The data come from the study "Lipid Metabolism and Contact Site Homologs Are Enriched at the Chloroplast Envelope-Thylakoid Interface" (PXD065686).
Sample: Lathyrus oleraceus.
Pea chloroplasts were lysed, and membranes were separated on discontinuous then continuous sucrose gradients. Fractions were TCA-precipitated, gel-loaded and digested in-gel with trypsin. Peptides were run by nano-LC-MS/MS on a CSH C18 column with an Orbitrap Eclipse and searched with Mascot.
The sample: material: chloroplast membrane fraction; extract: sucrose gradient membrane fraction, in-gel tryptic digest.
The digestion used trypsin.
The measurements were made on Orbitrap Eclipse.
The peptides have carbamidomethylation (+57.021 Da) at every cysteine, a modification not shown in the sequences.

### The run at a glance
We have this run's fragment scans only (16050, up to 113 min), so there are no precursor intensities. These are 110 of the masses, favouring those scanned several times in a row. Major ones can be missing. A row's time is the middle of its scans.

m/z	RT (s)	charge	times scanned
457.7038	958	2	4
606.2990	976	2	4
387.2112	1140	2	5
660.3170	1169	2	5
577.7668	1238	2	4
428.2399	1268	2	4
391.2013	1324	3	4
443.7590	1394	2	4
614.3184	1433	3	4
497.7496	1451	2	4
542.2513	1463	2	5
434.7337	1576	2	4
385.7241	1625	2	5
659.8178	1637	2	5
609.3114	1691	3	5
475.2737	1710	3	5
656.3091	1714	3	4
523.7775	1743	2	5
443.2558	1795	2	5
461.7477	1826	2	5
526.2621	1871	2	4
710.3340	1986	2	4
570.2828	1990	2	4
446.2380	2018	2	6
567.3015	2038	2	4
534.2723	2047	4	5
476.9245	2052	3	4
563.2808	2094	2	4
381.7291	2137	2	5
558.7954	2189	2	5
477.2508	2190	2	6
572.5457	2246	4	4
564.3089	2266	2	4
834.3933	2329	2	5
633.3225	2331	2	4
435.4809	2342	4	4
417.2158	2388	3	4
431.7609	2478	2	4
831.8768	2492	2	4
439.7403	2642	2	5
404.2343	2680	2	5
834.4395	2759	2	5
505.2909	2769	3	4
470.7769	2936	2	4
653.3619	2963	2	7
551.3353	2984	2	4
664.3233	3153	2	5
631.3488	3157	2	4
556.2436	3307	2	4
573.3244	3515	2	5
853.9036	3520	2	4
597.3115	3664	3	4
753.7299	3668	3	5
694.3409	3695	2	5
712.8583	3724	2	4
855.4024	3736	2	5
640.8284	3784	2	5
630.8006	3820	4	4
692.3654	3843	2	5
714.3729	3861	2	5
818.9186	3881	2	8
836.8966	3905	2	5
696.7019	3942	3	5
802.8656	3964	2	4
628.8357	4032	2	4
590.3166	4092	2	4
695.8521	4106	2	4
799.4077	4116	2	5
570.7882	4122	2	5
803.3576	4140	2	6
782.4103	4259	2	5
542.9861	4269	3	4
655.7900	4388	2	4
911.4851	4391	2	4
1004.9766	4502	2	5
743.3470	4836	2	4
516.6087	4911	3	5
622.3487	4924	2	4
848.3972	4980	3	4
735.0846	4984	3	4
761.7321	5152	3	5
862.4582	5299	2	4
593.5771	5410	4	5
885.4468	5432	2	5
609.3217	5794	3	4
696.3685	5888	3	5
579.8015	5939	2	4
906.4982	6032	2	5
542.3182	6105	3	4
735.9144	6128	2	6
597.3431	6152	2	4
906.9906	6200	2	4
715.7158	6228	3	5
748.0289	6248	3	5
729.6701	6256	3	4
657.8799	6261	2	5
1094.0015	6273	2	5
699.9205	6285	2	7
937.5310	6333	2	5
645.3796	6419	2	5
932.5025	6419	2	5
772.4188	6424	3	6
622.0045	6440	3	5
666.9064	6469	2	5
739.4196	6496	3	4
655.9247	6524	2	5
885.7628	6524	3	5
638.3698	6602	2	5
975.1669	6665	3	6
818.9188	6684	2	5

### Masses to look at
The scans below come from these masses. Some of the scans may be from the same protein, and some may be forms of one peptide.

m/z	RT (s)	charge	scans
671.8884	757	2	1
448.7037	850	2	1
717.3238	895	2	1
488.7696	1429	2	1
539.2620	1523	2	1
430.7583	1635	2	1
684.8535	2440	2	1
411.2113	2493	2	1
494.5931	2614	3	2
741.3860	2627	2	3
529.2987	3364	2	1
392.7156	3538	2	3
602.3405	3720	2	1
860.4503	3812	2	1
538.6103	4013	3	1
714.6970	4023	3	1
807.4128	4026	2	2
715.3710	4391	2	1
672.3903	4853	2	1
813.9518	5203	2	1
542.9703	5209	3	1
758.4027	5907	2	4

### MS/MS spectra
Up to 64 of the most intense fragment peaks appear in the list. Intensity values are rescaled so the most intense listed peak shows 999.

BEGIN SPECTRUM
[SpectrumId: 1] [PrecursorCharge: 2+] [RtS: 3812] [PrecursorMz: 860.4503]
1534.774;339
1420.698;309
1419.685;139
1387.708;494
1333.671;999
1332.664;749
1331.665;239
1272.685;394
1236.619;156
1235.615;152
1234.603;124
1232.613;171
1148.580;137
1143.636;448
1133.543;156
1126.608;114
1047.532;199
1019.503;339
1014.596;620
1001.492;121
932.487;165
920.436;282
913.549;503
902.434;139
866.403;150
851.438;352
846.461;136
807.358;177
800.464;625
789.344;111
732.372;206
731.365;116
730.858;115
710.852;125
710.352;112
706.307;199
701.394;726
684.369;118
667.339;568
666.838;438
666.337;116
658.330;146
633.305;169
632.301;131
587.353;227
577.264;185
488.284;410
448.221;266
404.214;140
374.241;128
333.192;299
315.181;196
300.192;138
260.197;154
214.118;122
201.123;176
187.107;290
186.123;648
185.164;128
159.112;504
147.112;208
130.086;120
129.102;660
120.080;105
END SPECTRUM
Labelled peaks: y1 at 147.112, y2 at 260.197, y3 at 374.241, y4 at 488.284, y5 at 587.353, y6 at 701.394, y7 at 800.464, y8 at 913.549, y9 at 1014.596, y10 at 1143.636, y11 at 1272.685, y12 at 1387.708, y13 at 1534.774, b2 at 186.123, b3 at 333.192, b4 at 448.221, b5 at 577.264, b6 at 706.307, b7 at 807.358, b8 at 920.436, b9 at 1019.503, b10 at 1133.543, b11 at 1232.613, b13++ at 730.858, y1-H2O at 129.102, y1-NH3 at 130.086, y6-NH3 at 684.369, y10-NH3 at 1126.608, b3-H2O at 315.181, b7-H2O at 789.344, b8-H2O at 902.434, b9-H2O at 1001.492, p-H2O++ at 851.438, int. VN at 214.118, imm(F) at 120.080, b13++ isotope at 731.365
Possible peptides:
1) GKFDEETLVNVNNIK, confident, 99%

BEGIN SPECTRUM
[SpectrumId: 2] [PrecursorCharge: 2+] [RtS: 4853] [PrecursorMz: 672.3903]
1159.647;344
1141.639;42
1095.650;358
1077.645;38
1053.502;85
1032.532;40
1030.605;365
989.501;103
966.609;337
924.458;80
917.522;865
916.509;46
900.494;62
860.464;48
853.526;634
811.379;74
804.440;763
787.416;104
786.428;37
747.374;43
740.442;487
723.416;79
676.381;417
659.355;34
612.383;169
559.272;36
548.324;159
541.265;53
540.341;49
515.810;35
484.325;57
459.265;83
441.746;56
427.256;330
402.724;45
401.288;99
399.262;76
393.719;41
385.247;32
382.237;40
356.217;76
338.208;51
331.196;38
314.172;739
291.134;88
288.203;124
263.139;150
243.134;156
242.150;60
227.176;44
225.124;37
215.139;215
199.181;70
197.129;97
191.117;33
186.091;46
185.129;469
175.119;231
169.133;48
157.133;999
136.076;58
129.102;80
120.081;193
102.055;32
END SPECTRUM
Labelled peaks: y1 at 175.119, y2 at 288.203, y3 at 401.288, y4 at 548.324, y5 at 676.381, y6 at 804.440, y6++ at 402.724, y7 at 917.522, y7++ at 459.265, y8 at 1030.605, y8++ at 515.810, y9 at 1159.647, b2 at 185.129, b3 at 314.172, b4 at 427.256, b5 at 540.341, y4-CH4SO at 484.325, y5-CH4SO at 612.383, y5-NH3 at 659.355, y6-CH4SO at 740.442, y6-NH3 at 787.416, y7-CH4SO at 853.526, y7-NH3 at 900.494, y8-CH4SO at 966.609, y9-CH4SO at 1095.650, y9-H2O at 1141.639, a2 at 157.133, a4 at 399.262, int. IL-CO at 199.181, int. IE-CO at 215.139, int. IE-H2O at 225.124, int. IL at 227.176, int. LQ at 242.150, int. IE at 243.134, int. IEI-H2O at 338.208, int. IEI at 356.217, imm(E) at 102.055
Possible peptides:
1) AIEILQQM(+15.99)LLR, confident, 99%

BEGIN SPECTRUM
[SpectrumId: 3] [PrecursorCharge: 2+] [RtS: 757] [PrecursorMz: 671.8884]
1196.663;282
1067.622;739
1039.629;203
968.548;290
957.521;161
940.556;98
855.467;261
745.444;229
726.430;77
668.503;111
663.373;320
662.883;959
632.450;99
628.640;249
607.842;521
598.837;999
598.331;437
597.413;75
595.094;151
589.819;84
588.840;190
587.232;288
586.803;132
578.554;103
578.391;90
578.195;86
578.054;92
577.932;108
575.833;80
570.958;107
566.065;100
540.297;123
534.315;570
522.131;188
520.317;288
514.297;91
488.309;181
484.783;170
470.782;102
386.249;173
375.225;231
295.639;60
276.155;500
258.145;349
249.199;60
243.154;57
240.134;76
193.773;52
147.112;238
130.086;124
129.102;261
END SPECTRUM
Labelled peaks: y1 at 147.112, y2 at 276.155, y3 at 375.225, y4 at 488.309, y6 at 745.444, y8 at 957.521, y10++ at 607.842, b3 at 386.249, b5 at 598.331, b6 at 726.430, b7 at 855.467, b8 at 968.548, b8++ at 484.783, b9 at 1067.622, b9++ at 534.315, b10 at 1196.663, b10++ at 598.837, y1-H2O at 129.102, y1-NH3 at 130.086, y2-H2O at 258.145, a8 at 940.556, a9 at 1039.629, p-H2O++ at 662.883, p-NH3++ at 663.373
Possible peptides:
1) KTRPDKELVEK, confident, 99%

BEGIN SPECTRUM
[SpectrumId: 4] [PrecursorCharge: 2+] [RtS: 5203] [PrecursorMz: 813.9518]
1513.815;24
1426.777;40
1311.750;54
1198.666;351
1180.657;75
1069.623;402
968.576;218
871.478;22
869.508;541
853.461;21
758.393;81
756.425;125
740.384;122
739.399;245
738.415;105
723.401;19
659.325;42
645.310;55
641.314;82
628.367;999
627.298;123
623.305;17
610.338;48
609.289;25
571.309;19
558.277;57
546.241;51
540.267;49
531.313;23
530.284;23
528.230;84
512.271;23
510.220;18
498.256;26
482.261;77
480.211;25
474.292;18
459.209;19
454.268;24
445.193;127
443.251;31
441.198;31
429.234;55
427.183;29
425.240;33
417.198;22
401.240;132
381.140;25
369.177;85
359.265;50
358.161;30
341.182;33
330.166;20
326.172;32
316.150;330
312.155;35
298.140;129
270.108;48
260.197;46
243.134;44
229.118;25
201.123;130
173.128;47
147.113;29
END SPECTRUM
Labelled peaks: y1 at 147.113, y2 at 260.197, y3 at 359.265, y4 at 474.292, y5 at 531.313, y6 at 628.367, y7 at 756.425, y8 at 869.508, y9 at 968.576, y10 at 1069.623, y11 at 1198.666, y12 at 1311.750, y13 at 1426.777, y14 at 1513.815, b2 at 201.123, b3 at 316.150, b4 at 429.234, b5 at 558.277, b6 at 659.325, b7 at 758.393, b8 at 871.478, y7-H2O at 738.415, y7-NH3 at 739.399, y11-H2O at 1180.657, b3-H2O at 298.140, b5-H2O at 540.267, b6-H2O at 641.314, b7-H2O at 740.384, b8-H2O at 853.461, a2 at 173.128, a4 at 401.240, a5 at 530.284, int. DI at 229.118, int. IE at 243.134, int. PGD at 270.108, int. ETV-H2O at 312.155, int. ETV at 330.166, int. DIE at 358.161, int. PGDV at 369.177, int. IETV at 443.251, int. SDIE at 445.193, int. DIET at 459.209, int. PGDVL at 482.261
Possible peptides:
1) ISDIETVLQPGDVLK, confident, 99%

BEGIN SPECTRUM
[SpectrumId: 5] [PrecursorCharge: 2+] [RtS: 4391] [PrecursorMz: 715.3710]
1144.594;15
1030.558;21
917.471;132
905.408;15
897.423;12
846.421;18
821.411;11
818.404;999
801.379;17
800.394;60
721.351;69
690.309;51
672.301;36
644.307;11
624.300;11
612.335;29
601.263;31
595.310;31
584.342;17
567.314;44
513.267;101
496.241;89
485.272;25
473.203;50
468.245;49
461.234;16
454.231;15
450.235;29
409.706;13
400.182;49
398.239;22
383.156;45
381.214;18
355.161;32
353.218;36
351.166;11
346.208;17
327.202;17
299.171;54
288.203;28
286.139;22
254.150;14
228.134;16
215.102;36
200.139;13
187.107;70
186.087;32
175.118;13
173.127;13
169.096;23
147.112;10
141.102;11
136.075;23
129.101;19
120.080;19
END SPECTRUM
Labelled peaks: y1 at 147.112, y3 at 346.208, y4 at 461.234, y5 at 624.300, y6 at 721.351, y7 at 818.404, y7++ at 409.706, y8 at 917.471, y9 at 1030.558, y10 at 1144.594, b2 at 215.102, b3 at 286.139, b4 at 400.182, b5 at 513.267, b6 at 612.335, y1-H2O at 129.101, y2-H2O at 200.139, y7-H2O at 800.394, y7-NH3 at 801.379, y8-H2O++ at 450.235, b4-NH3 at 383.156, b5-NH3 at 496.241, b6-NH3 at 595.310, a2 at 187.107, a5 at 485.272, a6 at 584.342, int. AN at 186.087, int. NL at 228.134, int. ANL at 299.171, int. NLV at 327.202, int. VANL at 398.239, int. PPYD at 473.203, int. PPYDQ at 601.263, int. PPYDQA at 672.301, imm(Y) at 136.075
Possible peptides:
1) N(+0.98)VANLVPPYDQAK, probable, 95%

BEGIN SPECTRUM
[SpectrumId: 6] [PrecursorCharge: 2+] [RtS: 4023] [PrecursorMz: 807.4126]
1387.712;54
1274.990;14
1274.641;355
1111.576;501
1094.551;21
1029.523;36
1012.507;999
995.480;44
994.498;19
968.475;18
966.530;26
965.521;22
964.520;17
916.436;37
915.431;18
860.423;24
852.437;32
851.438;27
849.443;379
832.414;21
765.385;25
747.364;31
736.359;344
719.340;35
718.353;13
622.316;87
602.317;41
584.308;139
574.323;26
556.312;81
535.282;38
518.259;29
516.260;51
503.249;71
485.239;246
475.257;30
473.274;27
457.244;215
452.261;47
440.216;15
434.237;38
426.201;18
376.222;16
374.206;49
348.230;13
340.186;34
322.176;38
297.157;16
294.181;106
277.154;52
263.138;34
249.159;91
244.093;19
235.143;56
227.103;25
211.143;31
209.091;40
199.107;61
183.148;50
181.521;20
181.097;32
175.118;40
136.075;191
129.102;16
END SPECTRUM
Labelled peaks: y1 at 175.118, y4 at 434.237, y5 at 535.282, y6 at 622.316, y7 at 736.359, y8 at 849.443, y9 at 1012.507, y10 at 1111.576, y11 at 1274.641, y12 at 1387.712, b2 at 227.103, b3 at 340.186, b4 at 503.249, b5 at 602.317, b6 at 765.385, y5-NH3 at 518.259, y7-H2O at 718.353, y7-NH3 at 719.340, y8-NH3 at 832.414, y9-H2O at 994.498, y9-NH3 at 995.480, y10-NH3 at 1094.551, b2-H2O at 209.091, b3-H2O at 322.176, b4-H2O at 485.239, b5-H2O at 584.308, b6-H2O at 747.364, a2 at 199.107, a4 at 475.257, a5 at 574.323, int. PI-CO at 183.148, int. PI at 211.143, int. YV-CO at 235.143, int. IY-CO at 249.159, int. YV at 263.138, int. IY at 277.154, int. PIY at 374.206, int. IYV at 376.222, int. YVY at 426.201, int. PIYV at 473.274, imm(Y) at 136.075
Possible peptides:
1) EPIYVYINSTGTTR, confident, 99%

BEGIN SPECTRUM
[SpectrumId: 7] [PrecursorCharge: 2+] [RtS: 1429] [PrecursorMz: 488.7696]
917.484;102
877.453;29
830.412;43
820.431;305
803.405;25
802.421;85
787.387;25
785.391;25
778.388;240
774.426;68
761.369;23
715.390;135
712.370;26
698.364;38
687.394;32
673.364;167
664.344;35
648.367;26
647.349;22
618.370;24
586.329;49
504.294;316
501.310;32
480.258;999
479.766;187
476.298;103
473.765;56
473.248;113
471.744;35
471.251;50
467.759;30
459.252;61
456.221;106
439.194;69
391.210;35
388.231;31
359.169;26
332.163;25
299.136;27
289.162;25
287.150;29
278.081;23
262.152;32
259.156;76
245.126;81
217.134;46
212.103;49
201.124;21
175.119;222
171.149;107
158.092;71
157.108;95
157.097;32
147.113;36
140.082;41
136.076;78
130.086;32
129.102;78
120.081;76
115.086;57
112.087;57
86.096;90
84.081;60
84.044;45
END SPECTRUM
Labelled peaks: y1 at 175.119, y2 at 262.152, y4 at 473.248, y5 at 586.329, y6 at 673.364, y7 at 820.431, b3 at 391.210, b4 at 504.294, b6 at 715.390, b7 at 802.421, y1-H2O at 157.108, y1-NH3 at 158.092, y2-NH3 at 245.126, y3-NH3 at 359.169, y4-NH3 at 456.221, y7-NH3 at 803.405, b2-NH3 at 287.150, b6-NH3 at 698.364, b7-NH3 at 785.391, a4 at 476.298, a6 at 687.394, a7 at 774.426, p-H2O++ at 479.766, p-NH3++ at 480.258, int. SL at 201.124, int. PN at 212.103, int. PNS at 299.136, imm(L/I) at 86.096, imm(R-NH3) at 112.087, imm(F) at 120.081
Possible peptides:
1) RFSLPNSR, confident, 99%

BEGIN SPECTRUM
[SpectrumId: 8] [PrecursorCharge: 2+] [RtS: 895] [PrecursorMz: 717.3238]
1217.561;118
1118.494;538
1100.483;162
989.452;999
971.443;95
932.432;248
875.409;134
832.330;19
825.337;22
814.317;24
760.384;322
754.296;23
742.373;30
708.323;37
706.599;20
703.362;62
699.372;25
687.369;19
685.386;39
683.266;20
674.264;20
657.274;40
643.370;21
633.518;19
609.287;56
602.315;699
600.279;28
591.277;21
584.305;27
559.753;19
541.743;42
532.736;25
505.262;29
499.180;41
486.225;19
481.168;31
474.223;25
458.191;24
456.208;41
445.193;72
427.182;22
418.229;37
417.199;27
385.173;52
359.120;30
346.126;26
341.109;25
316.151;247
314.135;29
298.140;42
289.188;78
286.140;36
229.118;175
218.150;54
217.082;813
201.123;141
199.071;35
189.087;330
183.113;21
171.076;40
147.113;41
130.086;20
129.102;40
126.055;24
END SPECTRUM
Labelled peaks: y1 at 147.113, y2 at 218.150, y3 at 289.188, y4 at 418.229, y5 at 505.262, y6 at 602.315, y7 at 703.362, y8 at 760.384, y9 at 875.409, y10 at 932.432, y11 at 989.452, y12 at 1118.494, y12++ at 559.753, y13 at 1217.561, y13++ at 609.287, b2 at 217.082, b3 at 316.151, b4 at 445.193, b7 at 674.264, b9 at 832.330, y1-H2O at 129.102, y1-NH3 at 130.086, y2-NH3 at 201.123, y6-H2O at 584.305, y8-H2O at 742.373, y11-H2O at 971.443, y11-H2O++ at 486.225, y12-H2O at 1100.483, y13-H2O++ at 600.279, b2-H2O at 199.071, b3-H2O at 298.140, b4-H2O at 427.182, b9-H2O at 814.317, a2 at 189.087, a4 at 417.199, p-H2O++ at 708.323, int. EV at 229.118, int. VEG at 286.140, int. PSE at 314.135, int. EGGD at 359.120, int. PSEA at 385.173, int. PSEAA at 456.208
Possible peptides:
1) SEVEGGDGTPSEAAK, confident, 99%

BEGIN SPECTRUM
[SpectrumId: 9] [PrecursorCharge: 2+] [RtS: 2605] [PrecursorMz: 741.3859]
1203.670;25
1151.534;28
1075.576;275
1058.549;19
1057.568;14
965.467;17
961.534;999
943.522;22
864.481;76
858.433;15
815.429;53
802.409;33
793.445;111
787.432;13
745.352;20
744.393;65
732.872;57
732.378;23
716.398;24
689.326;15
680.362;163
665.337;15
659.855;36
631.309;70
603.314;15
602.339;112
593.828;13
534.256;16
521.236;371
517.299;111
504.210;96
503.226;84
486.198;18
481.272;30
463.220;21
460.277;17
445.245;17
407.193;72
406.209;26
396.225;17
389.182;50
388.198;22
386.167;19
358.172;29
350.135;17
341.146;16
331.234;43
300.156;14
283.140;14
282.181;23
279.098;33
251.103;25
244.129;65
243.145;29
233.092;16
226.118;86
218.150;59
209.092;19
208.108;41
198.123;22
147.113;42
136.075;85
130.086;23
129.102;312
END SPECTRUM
Labelled peaks: y1 at 147.113, y2 at 218.150, y3 at 331.234, y4 at 460.277, y5 at 517.299, y6 at 680.362, y7 at 793.445, y8 at 864.481, y9 at 961.534, y9++ at 481.272, y10 at 1075.576, y11 at 1203.670, y11++ at 602.339, y12++ at 659.855, b2 at 279.098, b3 at 407.193, b4 at 521.236, b6 at 689.326, b7 at 802.409, b8 at 965.467, b10 at 1151.534, y1-H2O at 129.102, y1-NH3 at 130.086, y9-H2O at 943.522, y10-H2O at 1057.568, y10-NH3 at 1058.549, y11-NH3++ at 593.828, b3-H2O at 389.182, b4-H2O at 503.226, b4-NH3 at 504.210, a2 at 251.103, p-H2O++ at 732.378, p-NH3++ at 732.872, int. KN at 243.145, int. DK at 244.129, int. PAL at 282.181, int. NPA at 283.140, int. GEL at 300.156, int. YGE at 350.135, int. DKN at 358.172, int. NPAL at 396.225, int. PALY at 445.245, int. LYGE at 463.220, int. PALYGE at 631.309, imm(Y) at 136.075
Possible peptides:
1) YDKNPALYGELAK, confident, 99%

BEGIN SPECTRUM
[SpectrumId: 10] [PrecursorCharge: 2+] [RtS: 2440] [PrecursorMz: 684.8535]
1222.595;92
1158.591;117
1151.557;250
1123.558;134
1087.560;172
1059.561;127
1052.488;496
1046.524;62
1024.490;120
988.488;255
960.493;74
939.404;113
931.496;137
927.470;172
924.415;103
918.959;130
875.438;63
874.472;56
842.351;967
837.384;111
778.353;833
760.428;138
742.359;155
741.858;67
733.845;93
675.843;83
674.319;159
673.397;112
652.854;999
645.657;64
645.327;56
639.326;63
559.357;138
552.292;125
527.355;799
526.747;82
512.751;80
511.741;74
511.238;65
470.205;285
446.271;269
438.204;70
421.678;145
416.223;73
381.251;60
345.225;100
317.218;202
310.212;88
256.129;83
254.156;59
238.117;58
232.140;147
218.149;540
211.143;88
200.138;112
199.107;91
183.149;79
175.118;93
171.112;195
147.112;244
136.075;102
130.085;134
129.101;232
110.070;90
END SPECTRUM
Labelled peaks: y1 at 147.112, y2 at 218.149, y3 at 317.218, y5 at 527.355, b6 at 842.351, b6++ at 421.678, b7 at 939.404, b7++ at 470.205, b8 at 1052.488, b8++ at 526.747, b9 at 1151.557, b10 at 1222.595, y1-H2O at 129.101, y1-NH3 at 130.085, y2-H2O at 200.138, b6-CH4SO at 778.353, b8-CH4SO at 988.488, b9-CH4SO at 1087.560, b10-CH4SO at 1158.591, a8 at 1024.490, a9 at 1123.558, p-CH4SO++ at 652.854, p-H2O++ at 675.843, int. PLV at 310.212, int. PLVA at 381.251, imm(Y) at 136.075
Possible peptides:
1) RPYYM(+15.99)DPLVAK, confident, 99%
Probable co-eluting peptide: TPGTLVHGNQDGNSNLTIGR/3 at m/z 684.35, with y1 at 175.118, b2 at 199.107, y2 at 232.140, b3 at 256.129, y3 at 345.225, y4 at 446.271, y5 at 559.357, y6 at 673.397, y7 at 760.428, y8 at 874.472, y9 at 931.496, y10 at 1046.524

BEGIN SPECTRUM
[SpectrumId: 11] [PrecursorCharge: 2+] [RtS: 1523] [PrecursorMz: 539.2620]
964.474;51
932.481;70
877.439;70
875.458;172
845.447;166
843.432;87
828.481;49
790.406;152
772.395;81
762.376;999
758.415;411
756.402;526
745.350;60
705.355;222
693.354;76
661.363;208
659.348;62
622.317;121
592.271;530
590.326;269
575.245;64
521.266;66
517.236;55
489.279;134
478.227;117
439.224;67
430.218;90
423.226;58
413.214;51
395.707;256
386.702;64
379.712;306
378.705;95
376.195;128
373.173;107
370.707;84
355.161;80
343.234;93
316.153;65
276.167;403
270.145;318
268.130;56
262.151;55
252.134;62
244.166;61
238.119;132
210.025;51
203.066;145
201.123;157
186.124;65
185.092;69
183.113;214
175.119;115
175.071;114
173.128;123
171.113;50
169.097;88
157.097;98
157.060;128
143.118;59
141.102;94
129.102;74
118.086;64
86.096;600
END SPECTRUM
Labelled peaks: y1 at 175.119, y2 at 276.167, y4 at 478.227, y5 at 592.271, y6 at 705.355, y7 at 762.376, y8 at 875.458, b2 at 203.066, b3 at 316.153, b4 at 373.173, y5-NH3 at 575.245, y7-NH3 at 745.350, b4-H2O at 355.161, a2 at 175.071, imm(L/I) at 86.096
Possible peptides:
1) SDLGLNSDTR, confident, 99%

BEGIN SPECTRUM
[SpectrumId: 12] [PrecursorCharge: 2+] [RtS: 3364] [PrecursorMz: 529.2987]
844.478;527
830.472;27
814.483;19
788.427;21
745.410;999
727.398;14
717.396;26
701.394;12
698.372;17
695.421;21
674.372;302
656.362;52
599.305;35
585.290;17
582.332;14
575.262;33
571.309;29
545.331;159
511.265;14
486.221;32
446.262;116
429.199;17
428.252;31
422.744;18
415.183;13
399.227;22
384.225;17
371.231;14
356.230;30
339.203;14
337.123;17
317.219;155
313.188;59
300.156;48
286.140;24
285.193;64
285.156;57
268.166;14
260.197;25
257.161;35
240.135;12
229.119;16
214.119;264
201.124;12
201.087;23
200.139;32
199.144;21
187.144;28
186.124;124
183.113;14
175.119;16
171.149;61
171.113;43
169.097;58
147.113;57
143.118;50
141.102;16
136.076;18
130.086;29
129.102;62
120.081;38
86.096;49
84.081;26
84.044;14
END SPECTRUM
Labelled peaks: y1 at 147.113, y2 at 260.197, y3 at 317.219, y4 at 446.262, y5 at 545.331, y6 at 674.372, y7 at 745.410, y8 at 844.478, y8++ at 422.744, b3 at 214.119, b4 at 313.188, b5 at 384.225, y1-H2O at 129.102, y1-NH3 at 130.086, y4-H2O at 428.252, y6-H2O at 656.362, y7-H2O at 727.398, a3 at 186.124, a4 at 285.193, a5 at 356.230, int. VA-CO at 143.118, int. VA at 171.113, int. VV-CO at 171.149, int. VV at 199.144, int. AE at 201.087, int. EV-CO at 201.124, int. EV at 229.119, int. VEG at 286.140, int. VAE at 300.156, int. VVAE at 399.227, int. EVEG at 415.183, int. AEVE at 429.199, imm(E-H2O) at 84.044, imm(K-NH3) at 84.081, imm(L/I) at 86.096
Possible peptides:
1) GGVVAEVEGLK, confident, 99%

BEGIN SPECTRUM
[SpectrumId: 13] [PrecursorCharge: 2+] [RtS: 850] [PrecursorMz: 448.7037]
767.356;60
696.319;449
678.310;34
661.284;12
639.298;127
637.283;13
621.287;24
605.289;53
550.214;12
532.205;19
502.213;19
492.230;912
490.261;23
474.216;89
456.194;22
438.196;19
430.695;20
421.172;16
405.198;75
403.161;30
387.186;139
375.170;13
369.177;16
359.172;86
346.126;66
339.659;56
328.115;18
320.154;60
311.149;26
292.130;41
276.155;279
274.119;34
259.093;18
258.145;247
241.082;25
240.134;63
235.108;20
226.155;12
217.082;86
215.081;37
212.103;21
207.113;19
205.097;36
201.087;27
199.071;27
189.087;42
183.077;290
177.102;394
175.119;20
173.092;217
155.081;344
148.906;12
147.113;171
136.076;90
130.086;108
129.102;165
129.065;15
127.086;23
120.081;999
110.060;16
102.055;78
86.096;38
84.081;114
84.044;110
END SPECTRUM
Labelled peaks: y1 at 147.113, y2 at 276.155, y3 at 405.198, y4 at 492.230, y5 at 639.298, y5++ at 320.154, y6 at 696.319, y7 at 767.356, b2 at 201.087, y1-H2O at 129.102, y1-NH3 at 130.086, y2-H2O at 258.145, y3-H2O at 387.186, y4-H2O at 474.216, y5-H2O at 621.287, y5-H2O++ at 311.149, y6-H2O at 678.310, y6-H2O++ at 339.659, b2-H2O at 183.077, a1 at 102.055, a2 at 173.092, int. AG at 129.065, int. GF-CO at 177.102, int. SE-CO at 189.087, int. SE-H2O at 199.071, int. GF at 205.097, int. FS-CO at 207.113, int. SE at 217.082, int. FS at 235.108, int. EE-H2O at 241.082, int. EE at 259.093, int. GFS-H2O at 274.119, int. GFS at 292.130, int. SEE-H2O at 328.115, int. SEE at 346.126, int. GFSE at 421.172, imm(E-H2O) at 84.044, imm(K-NH3) at 84.081, imm(F) at 120.081
Possible peptides:
1) EAGFSEEK, confident, 99%

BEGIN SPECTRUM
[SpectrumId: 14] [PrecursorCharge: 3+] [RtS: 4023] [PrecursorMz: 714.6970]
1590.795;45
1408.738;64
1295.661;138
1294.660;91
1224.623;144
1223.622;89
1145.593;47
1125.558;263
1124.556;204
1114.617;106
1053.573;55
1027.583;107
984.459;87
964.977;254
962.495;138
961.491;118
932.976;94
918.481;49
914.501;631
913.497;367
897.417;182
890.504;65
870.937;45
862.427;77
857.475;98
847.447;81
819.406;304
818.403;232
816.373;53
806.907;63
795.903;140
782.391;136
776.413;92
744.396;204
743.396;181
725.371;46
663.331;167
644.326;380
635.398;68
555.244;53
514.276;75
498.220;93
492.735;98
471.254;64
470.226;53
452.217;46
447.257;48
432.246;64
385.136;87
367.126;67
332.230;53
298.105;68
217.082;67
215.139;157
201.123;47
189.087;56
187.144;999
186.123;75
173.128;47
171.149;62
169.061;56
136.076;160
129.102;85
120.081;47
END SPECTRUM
Labelled peaks: y3 at 332.230, y4 at 447.257, y6 at 663.331, y7 at 776.413, y8 at 847.447, y9 at 961.491, y10 at 1124.556, y11 at 1223.622, y12 at 1294.660, b2 at 215.139, y1-H2O at 129.102, a2 at 187.144, imm(Y) at 136.076, y9 isotope at 962.495, y10 isotope at 1125.558, y12 isotope at 1295.661
Possible peptides:
1) TISTQGM(+15.99)LAVYNALSEDGKK, confident, 99%

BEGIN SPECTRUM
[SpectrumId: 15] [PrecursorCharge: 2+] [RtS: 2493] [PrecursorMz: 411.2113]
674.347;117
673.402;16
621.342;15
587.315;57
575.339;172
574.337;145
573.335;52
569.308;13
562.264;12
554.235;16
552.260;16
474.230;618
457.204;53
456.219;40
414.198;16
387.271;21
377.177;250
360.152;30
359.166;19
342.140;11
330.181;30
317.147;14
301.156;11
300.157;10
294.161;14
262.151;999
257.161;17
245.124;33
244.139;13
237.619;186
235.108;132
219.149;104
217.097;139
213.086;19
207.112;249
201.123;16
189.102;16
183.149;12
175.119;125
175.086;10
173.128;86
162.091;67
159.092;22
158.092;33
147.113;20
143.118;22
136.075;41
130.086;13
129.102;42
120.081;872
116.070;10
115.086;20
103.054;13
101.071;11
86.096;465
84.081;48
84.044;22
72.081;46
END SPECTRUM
Labelled peaks: y1 at 175.119, y2 at 262.151, y3 at 377.177, y4 at 474.230, y4++ at 237.619, y5 at 587.315, y5++ at 294.161, y6 at 674.347, b2 at 235.108, y1-NH3 at 158.092, y2-H2O at 244.139, y2-NH3 at 245.124, y3-H2O at 359.166, y3-NH3 at 360.152, y4-H2O at 456.219, y4-NH3 at 457.204, y5-H2O at 569.308, b2-H2O at 217.097, b3-H2O at 330.181, a2 at 207.112, int. SL-CO at 173.128, int. SL at 201.123, int. PN(+0.98) at 213.086, imm(L/I) at 86.096, imm(F) at 120.081
Possible peptides:
1) FSLPN(+0.98)SR, confident, 99%

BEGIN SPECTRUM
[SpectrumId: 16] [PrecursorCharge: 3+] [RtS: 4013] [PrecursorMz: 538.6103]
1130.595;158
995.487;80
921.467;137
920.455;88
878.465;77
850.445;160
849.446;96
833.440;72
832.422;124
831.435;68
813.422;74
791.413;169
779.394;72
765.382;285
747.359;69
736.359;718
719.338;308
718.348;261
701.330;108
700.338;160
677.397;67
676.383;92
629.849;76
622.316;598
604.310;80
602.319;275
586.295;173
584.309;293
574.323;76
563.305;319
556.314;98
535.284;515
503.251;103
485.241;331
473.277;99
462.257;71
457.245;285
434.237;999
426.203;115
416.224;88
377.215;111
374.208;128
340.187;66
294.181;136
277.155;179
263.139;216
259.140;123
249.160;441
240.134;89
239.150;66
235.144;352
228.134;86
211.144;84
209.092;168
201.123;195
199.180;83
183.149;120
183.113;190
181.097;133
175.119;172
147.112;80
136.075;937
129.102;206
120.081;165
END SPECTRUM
Same neutral mass as scan 6, at another charge and at about the same time. Recurring here: scan 6's b5, b6, y1, y4, y5, y6, y7 and y8.
Labelled peaks: y1 at 175.119, y3 at 377.215, y4 at 434.237, y5 at 535.284, y6 at 622.316, y7 at 736.359, y8 at 849.446, b3 at 340.187, b4 at 503.251, b5 at 602.319, b6 at 765.382, b7 at 878.465, y2-NH3 at 259.140, y4-H2O at 416.224, y6-H2O at 604.310, y7-H2O at 718.348, y7-NH3 at 719.338, y8-H2O at 831.435, y8-NH3 at 832.422, y9-NH3 at 995.487, b2-H2O at 209.092, b4-H2O at 485.241, b5-H2O at 584.309, a5 at 574.323, int. PI-CO at 183.149, int. PI at 211.144, int. IN at 228.134, int. YV-CO at 235.144, int. IY-CO at 249.160, int. YV at 263.139, int. IY at 277.155, int. PIY at 374.208, int. YVY at 426.203, int. PIYV at 473.277, imm(Y) at 136.075
Possible peptides:
1) EPIYVYINSTGTTR, confident, 99%
Probable co-eluting peptide: EVQKPLEDITDSLK/3 at m/z 538.96, with y1 at 147.112, y4 at 462.257, y5 at 563.305, y7 at 791.413, y8 at 920.455, y10 at 1130.595

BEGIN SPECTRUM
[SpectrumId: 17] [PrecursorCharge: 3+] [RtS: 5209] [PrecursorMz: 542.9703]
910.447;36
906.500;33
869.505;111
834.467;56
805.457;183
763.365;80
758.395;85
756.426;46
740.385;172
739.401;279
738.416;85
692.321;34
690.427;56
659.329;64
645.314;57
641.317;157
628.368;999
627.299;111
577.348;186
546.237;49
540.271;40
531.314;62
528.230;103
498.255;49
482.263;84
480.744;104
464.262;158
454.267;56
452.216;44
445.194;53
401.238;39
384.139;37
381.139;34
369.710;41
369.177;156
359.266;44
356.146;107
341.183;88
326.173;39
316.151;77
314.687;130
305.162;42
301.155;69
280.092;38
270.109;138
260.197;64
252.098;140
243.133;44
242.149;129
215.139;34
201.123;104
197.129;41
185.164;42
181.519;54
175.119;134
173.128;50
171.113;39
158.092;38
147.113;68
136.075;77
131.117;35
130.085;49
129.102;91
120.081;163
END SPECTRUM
Same neutral mass as scan 4, in a different charge state and at about the same time. Shared peaks include scan 4's b7, y1, y2, y3, y5, y6, y7 and y8.
Labelled peaks: y1 at 147.113, y2 at 260.197, y3 at 359.266, y5 at 531.314, y6 at 628.368, y6++ at 314.687, y7 at 756.426, y8 at 869.505, b2 at 201.123, b3 at 316.151, b6 at 659.329, b7 at 758.395, y1-H2O at 129.102, y1-NH3 at 130.085, y7-H2O at 738.416, y7-NH3 at 739.401, y7-H2O++ at 369.710, b5-H2O at 540.271, b6-H2O at 641.317, b7-H2O at 740.385, a2 at 173.128, int. IE-CO at 215.139, int. LQ at 242.149, int. IE at 243.133, int. PGD at 270.109, int. PGDV at 369.177, int. SDIE at 445.194, int. PGDVL at 482.263
Possible peptides:
1) ISDIETVLQPGDVLK, confident, 99%

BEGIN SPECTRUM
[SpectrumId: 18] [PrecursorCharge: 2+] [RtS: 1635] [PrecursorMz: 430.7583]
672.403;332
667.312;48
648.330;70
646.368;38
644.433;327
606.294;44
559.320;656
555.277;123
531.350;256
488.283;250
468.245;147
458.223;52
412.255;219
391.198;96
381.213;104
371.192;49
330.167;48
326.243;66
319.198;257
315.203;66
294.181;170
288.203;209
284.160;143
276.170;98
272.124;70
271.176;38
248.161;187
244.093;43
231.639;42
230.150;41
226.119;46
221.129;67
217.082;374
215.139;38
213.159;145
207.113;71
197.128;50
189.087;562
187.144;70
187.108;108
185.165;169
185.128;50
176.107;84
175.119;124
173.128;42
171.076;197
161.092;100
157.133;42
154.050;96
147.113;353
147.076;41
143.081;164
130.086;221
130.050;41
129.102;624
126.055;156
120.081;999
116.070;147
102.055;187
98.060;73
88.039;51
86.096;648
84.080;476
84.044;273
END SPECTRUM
Labelled peaks: y1 at 147.113, y2 at 248.161, y5 at 531.350, y6 at 644.433, b2 at 217.082, b3 at 330.167, y1-H2O at 129.102, y1-NH3 at 130.086, y2-H2O at 230.150, a2 at 189.087, imm(E-H2O) at 84.044, imm(K-NH3) at 84.080, imm(L/I) at 86.096, imm(E) at 102.055
Possible peptides:
1) SEIAVLTK, unlikely, 30%
2) other, likely, 70%
Probable co-eluting peptide: FKDVDESSSFK/3 at m/z 430.21, with b2 at 276.170, y2 at 294.181, y3 at 381.213, b3 at 391.198, y4 at 468.245, y5 at 555.277

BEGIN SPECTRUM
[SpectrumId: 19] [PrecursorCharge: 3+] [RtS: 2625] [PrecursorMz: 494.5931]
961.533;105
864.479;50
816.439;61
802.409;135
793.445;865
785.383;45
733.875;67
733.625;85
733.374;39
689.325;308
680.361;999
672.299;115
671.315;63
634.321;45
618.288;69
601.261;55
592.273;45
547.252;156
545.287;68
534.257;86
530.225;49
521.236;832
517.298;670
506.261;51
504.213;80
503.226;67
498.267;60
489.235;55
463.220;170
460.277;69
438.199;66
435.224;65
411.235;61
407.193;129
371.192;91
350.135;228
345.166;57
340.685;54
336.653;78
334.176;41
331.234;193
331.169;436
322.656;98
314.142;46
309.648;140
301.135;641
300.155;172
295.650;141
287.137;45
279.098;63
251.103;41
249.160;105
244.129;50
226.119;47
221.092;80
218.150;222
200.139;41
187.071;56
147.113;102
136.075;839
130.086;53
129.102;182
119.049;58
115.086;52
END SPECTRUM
The same neutral mass as scan 9, in a different charge state and at about the same time. Shared peaks include that scan's y2, y3, y4, y5, y6, y7, y8 and y9.
Labelled peaks: y1 at 147.113, y2 at 218.150, y3 at 331.234, y4 at 460.277, y5 at 517.298, y6 at 680.361, y6++ at 340.685, y7 at 793.445, y8 at 864.479, y9 at 961.533, b2 at 279.098, b3 at 407.193, b4 at 521.236, b5 at 618.288, b5++ at 309.648, b6 at 689.325, b6++ at 345.166, b7 at 802.409, y1-H2O at 129.102, y1-NH3 at 130.086, y2-H2O at 200.139, b4-H2O at 503.226, b4-NH3 at 504.213, b5-NH3 at 601.261, b5-NH3++ at 301.135, b6-H2O at 671.315, b6-NH3 at 672.299, b6-NH3++ at 336.653, b7-NH3 at 785.383, a2 at 251.103, int. GE at 187.071, int. YG at 221.092, int. DK at 244.129, int. GEL at 300.155, int. LYG at 334.176, int. YGE at 350.135, int. GELA at 371.192, int. KNPA at 411.235, int. LYGE at 463.220, imm(Y) at 136.075
Possible peptides:
1) YDKNPALYGELAK, confident, 99%

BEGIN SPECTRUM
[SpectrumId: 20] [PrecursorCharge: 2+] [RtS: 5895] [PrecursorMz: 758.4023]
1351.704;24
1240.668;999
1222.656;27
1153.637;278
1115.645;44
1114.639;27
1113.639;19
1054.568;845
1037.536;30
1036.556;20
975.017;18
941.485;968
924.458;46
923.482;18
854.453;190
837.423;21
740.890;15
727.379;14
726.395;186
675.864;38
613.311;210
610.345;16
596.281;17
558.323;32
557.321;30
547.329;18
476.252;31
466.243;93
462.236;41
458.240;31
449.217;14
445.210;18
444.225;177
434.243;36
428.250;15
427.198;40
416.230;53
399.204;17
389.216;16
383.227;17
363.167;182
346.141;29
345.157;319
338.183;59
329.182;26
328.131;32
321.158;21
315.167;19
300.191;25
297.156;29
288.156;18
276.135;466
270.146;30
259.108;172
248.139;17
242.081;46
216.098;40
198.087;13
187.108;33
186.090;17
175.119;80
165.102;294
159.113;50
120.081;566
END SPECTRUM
Labelled peaks: y1 at 175.119, y2 at 338.183, y3 at 466.243, y4 at 613.311, y5 at 726.395, y6 at 854.453, y7 at 941.485, y8 at 1054.568, y9 at 1153.637, y10 at 1240.668, b2 at 276.135, b3 at 363.167, b4 at 462.236, y2-NH3 at 321.158, y3-NH3 at 449.217, y4-NH3 at 596.281, y6-NH3 at 837.423, y7-H2O at 923.482, y7-NH3 at 924.458, y8-H2O at 1036.556, y8-NH3 at 1037.536, y10-H2O at 1222.656, y11-NH3 at 1351.704, y11-H2O++ at 675.864, b2-NH3 at 259.108, b3-H2O at 345.157, b3-NH3 at 346.141, b4-H2O at 444.225, b4-NH3 at 445.210, a2 at 248.139, a4 at 434.243, int. SV-CO at 159.113, int. SV at 187.108, int. QS-H2O at 198.087, int. QS at 216.098, int. QSV-H2O at 297.156, int. SVI at 300.191, int. QSV at 315.167, int. ISQ at 329.182, int. QLF at 389.216, int. QSVI at 428.250, int. SQLF at 476.252, imm(F) at 120.081
Possible peptides:
1) FQSVISQLFQYR, confident, 99%

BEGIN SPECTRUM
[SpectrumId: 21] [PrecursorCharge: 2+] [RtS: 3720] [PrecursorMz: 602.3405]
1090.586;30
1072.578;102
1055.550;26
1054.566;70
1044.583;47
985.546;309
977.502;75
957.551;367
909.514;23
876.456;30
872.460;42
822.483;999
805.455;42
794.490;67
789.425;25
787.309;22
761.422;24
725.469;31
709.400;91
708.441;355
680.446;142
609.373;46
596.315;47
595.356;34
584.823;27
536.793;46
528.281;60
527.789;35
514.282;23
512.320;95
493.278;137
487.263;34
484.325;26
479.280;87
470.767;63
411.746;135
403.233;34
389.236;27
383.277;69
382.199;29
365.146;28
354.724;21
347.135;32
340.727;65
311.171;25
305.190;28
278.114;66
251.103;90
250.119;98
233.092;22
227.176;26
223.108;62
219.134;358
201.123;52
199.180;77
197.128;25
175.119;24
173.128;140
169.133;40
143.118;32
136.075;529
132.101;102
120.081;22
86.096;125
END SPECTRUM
Labelled peaks: y1 at 132.101, y2 at 219.134, y3 at 382.199, y8 at 977.502, y9 at 1090.586, b2 at 227.176, b3 at 383.277, b4 at 512.320, b5 at 609.373, b5++ at 305.190, b6 at 708.441, b6++ at 354.724, b7 at 822.483, b7++ at 411.746, b8 at 985.546, b8++ at 493.278, b9 at 1072.578, b9++ at 536.793, y2-H2O at 201.123, b7-NH3 at 805.455, b7-NH3++ at 403.233, b9-H2O at 1054.566, b9-NH3 at 1055.550, b9-H2O++ at 527.789, b9-NH3++ at 528.281, a2 at 199.180, a4 at 484.325, a6 at 680.446, a7 at 794.490, a8 at 957.551, a9 at 1044.583, int. PV-CO at 169.133, int. PV at 197.128, int. YS-CO at 223.108, int. YS-H2O at 233.092, int. NY-CO at 250.119, int. YS at 251.103, int. NY at 278.114, int. PVN at 311.171, int. NYS-H2O at 347.135, int. NYS at 365.146, imm(L/I) at 86.096, imm(Y) at 136.075
Possible peptides:
1) ILREPVNYSI, confident, 99%

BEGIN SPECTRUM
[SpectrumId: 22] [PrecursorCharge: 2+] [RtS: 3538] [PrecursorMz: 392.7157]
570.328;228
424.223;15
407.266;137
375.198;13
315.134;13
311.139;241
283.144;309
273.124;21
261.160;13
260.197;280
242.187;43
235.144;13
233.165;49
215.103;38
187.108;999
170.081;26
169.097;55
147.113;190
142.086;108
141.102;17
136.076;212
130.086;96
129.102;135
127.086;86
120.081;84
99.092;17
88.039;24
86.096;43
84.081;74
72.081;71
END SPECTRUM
Labelled peaks: -
Possible peptides: unidentified

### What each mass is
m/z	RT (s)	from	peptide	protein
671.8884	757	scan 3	KTRPDKELVEK	Protein TIC110, chloroplastic (A0A9D5B4A8)
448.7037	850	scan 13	EAGFSEEK	PGAAIR
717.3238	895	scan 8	SEVEGGDGTPSEAAK	GABA/polyamine transporter (A0A9D4WX84)
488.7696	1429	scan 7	RFSLPNSR	ATP-dependent Clp protease proteolytic subunit (A0A9D5AB12)
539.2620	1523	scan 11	SDLGLNSDTR	Uncharacterized protein (A0A9D4W633)
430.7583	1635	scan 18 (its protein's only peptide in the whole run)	SEIAVLTK (only a guess)	non-specific serine/threonine protein kinase (A0A9D4Y8H7), if the peptide is right (rests on one peptide)
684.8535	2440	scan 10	RPYYM(+15.99)DPLVAK	ATP-dependent Clp protease proteolytic subunit (A0A9D5AWC5)
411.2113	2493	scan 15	FSLPN(+0.98)SR	ATP-dependent Clp protease proteolytic subunit (A0A9D5AB12)
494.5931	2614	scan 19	YDKNPALYGELAK	Carbonic anhydrase, chloroplastic (P17067)
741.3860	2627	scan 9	YDKNPALYGELAK	Carbonic anhydrase, chloroplastic (P17067)
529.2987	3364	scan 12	GGVVAEVEGLK	Small ribosomal subunit protein bS1c (A0A9D5BN94)
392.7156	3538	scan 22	unassigned	-
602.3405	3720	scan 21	ILREPVNYSI	ATP synthase subunit O, mitochondrial (A0A9D5AKD5)
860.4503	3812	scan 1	GKFDEETLVNVNNIK	Myelin-associated oligodendrocyte basic protein (A0A9D5ATV1)
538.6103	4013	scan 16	EPIYVYINSTGTTR	ATP-dependent Clp protease proteolytic subunit (A0A9D5AWC5)
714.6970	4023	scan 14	TISTQGM(+15.99)LAVYNALSEDGKK	PGAAIR
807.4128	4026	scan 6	EPIYVYINSTGTTR	ATP-dependent Clp protease proteolytic subunit (A0A9D5AWC5)
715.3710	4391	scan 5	N(+0.98)VANLVPPYDQAK	Carbonic anhydrase, chloroplastic (P17067)
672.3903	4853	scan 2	AIEILQQM(+15.99)LLR	Uncharacterized protein (A0A9D4W633)
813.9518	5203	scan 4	ISDIETVLQPGDVLK	Small ribosomal subunit protein bS1c (A0A9D5BN94)
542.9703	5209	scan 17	ISDIETVLQPGDVLK	Small ribosomal subunit protein bS1c (A0A9D5BN94)
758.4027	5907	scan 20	FQSVISQLFQYR	ATP-dependent Clp protease proteolytic subunit (A0A9D5AB12)

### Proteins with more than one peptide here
- Scans 2 and 11: 2 peptides of Uncharacterized protein (KIW84_061836, A0A9D4W633). These scans cover residues 164-173 and 367-377 of its 796 residues.
- Scans 4, 12 and 17: 2 peptides of Small ribosomal subunit protein bS1c (KIW84_014467, A0A9D5BN94). These scans cover residues 194-204 and 294-308 of its 407 residues.
- Scans 5, 9 and 19: 2 peptides of Carbonic anhydrase, chloroplastic (P17067). These scans cover residues 136-148 and 182-194 of its 328 residues.
- Scans 6, 10 and 16: 2 peptides of ATP-dependent Clp protease proteolytic subunit (KIW84_030541, A0A9D5AWC5). These scans cover residues 156-169 and 280-290 of its 329 residues.
- Scans 7, 15 and 20: 3 peptides of ATP-dependent Clp protease proteolytic subunit (KIW84_064407, A0A9D5AB12). These scans cover residues 130-141 and 225-232 of its 325 residues.
- Scans 13 and 14: 2 peptides of Ketol-acid reductoisomerase, chloroplastic (PGAAIR, O82043). These scans cover residues 157-164 and 347-366 of its 581 residues.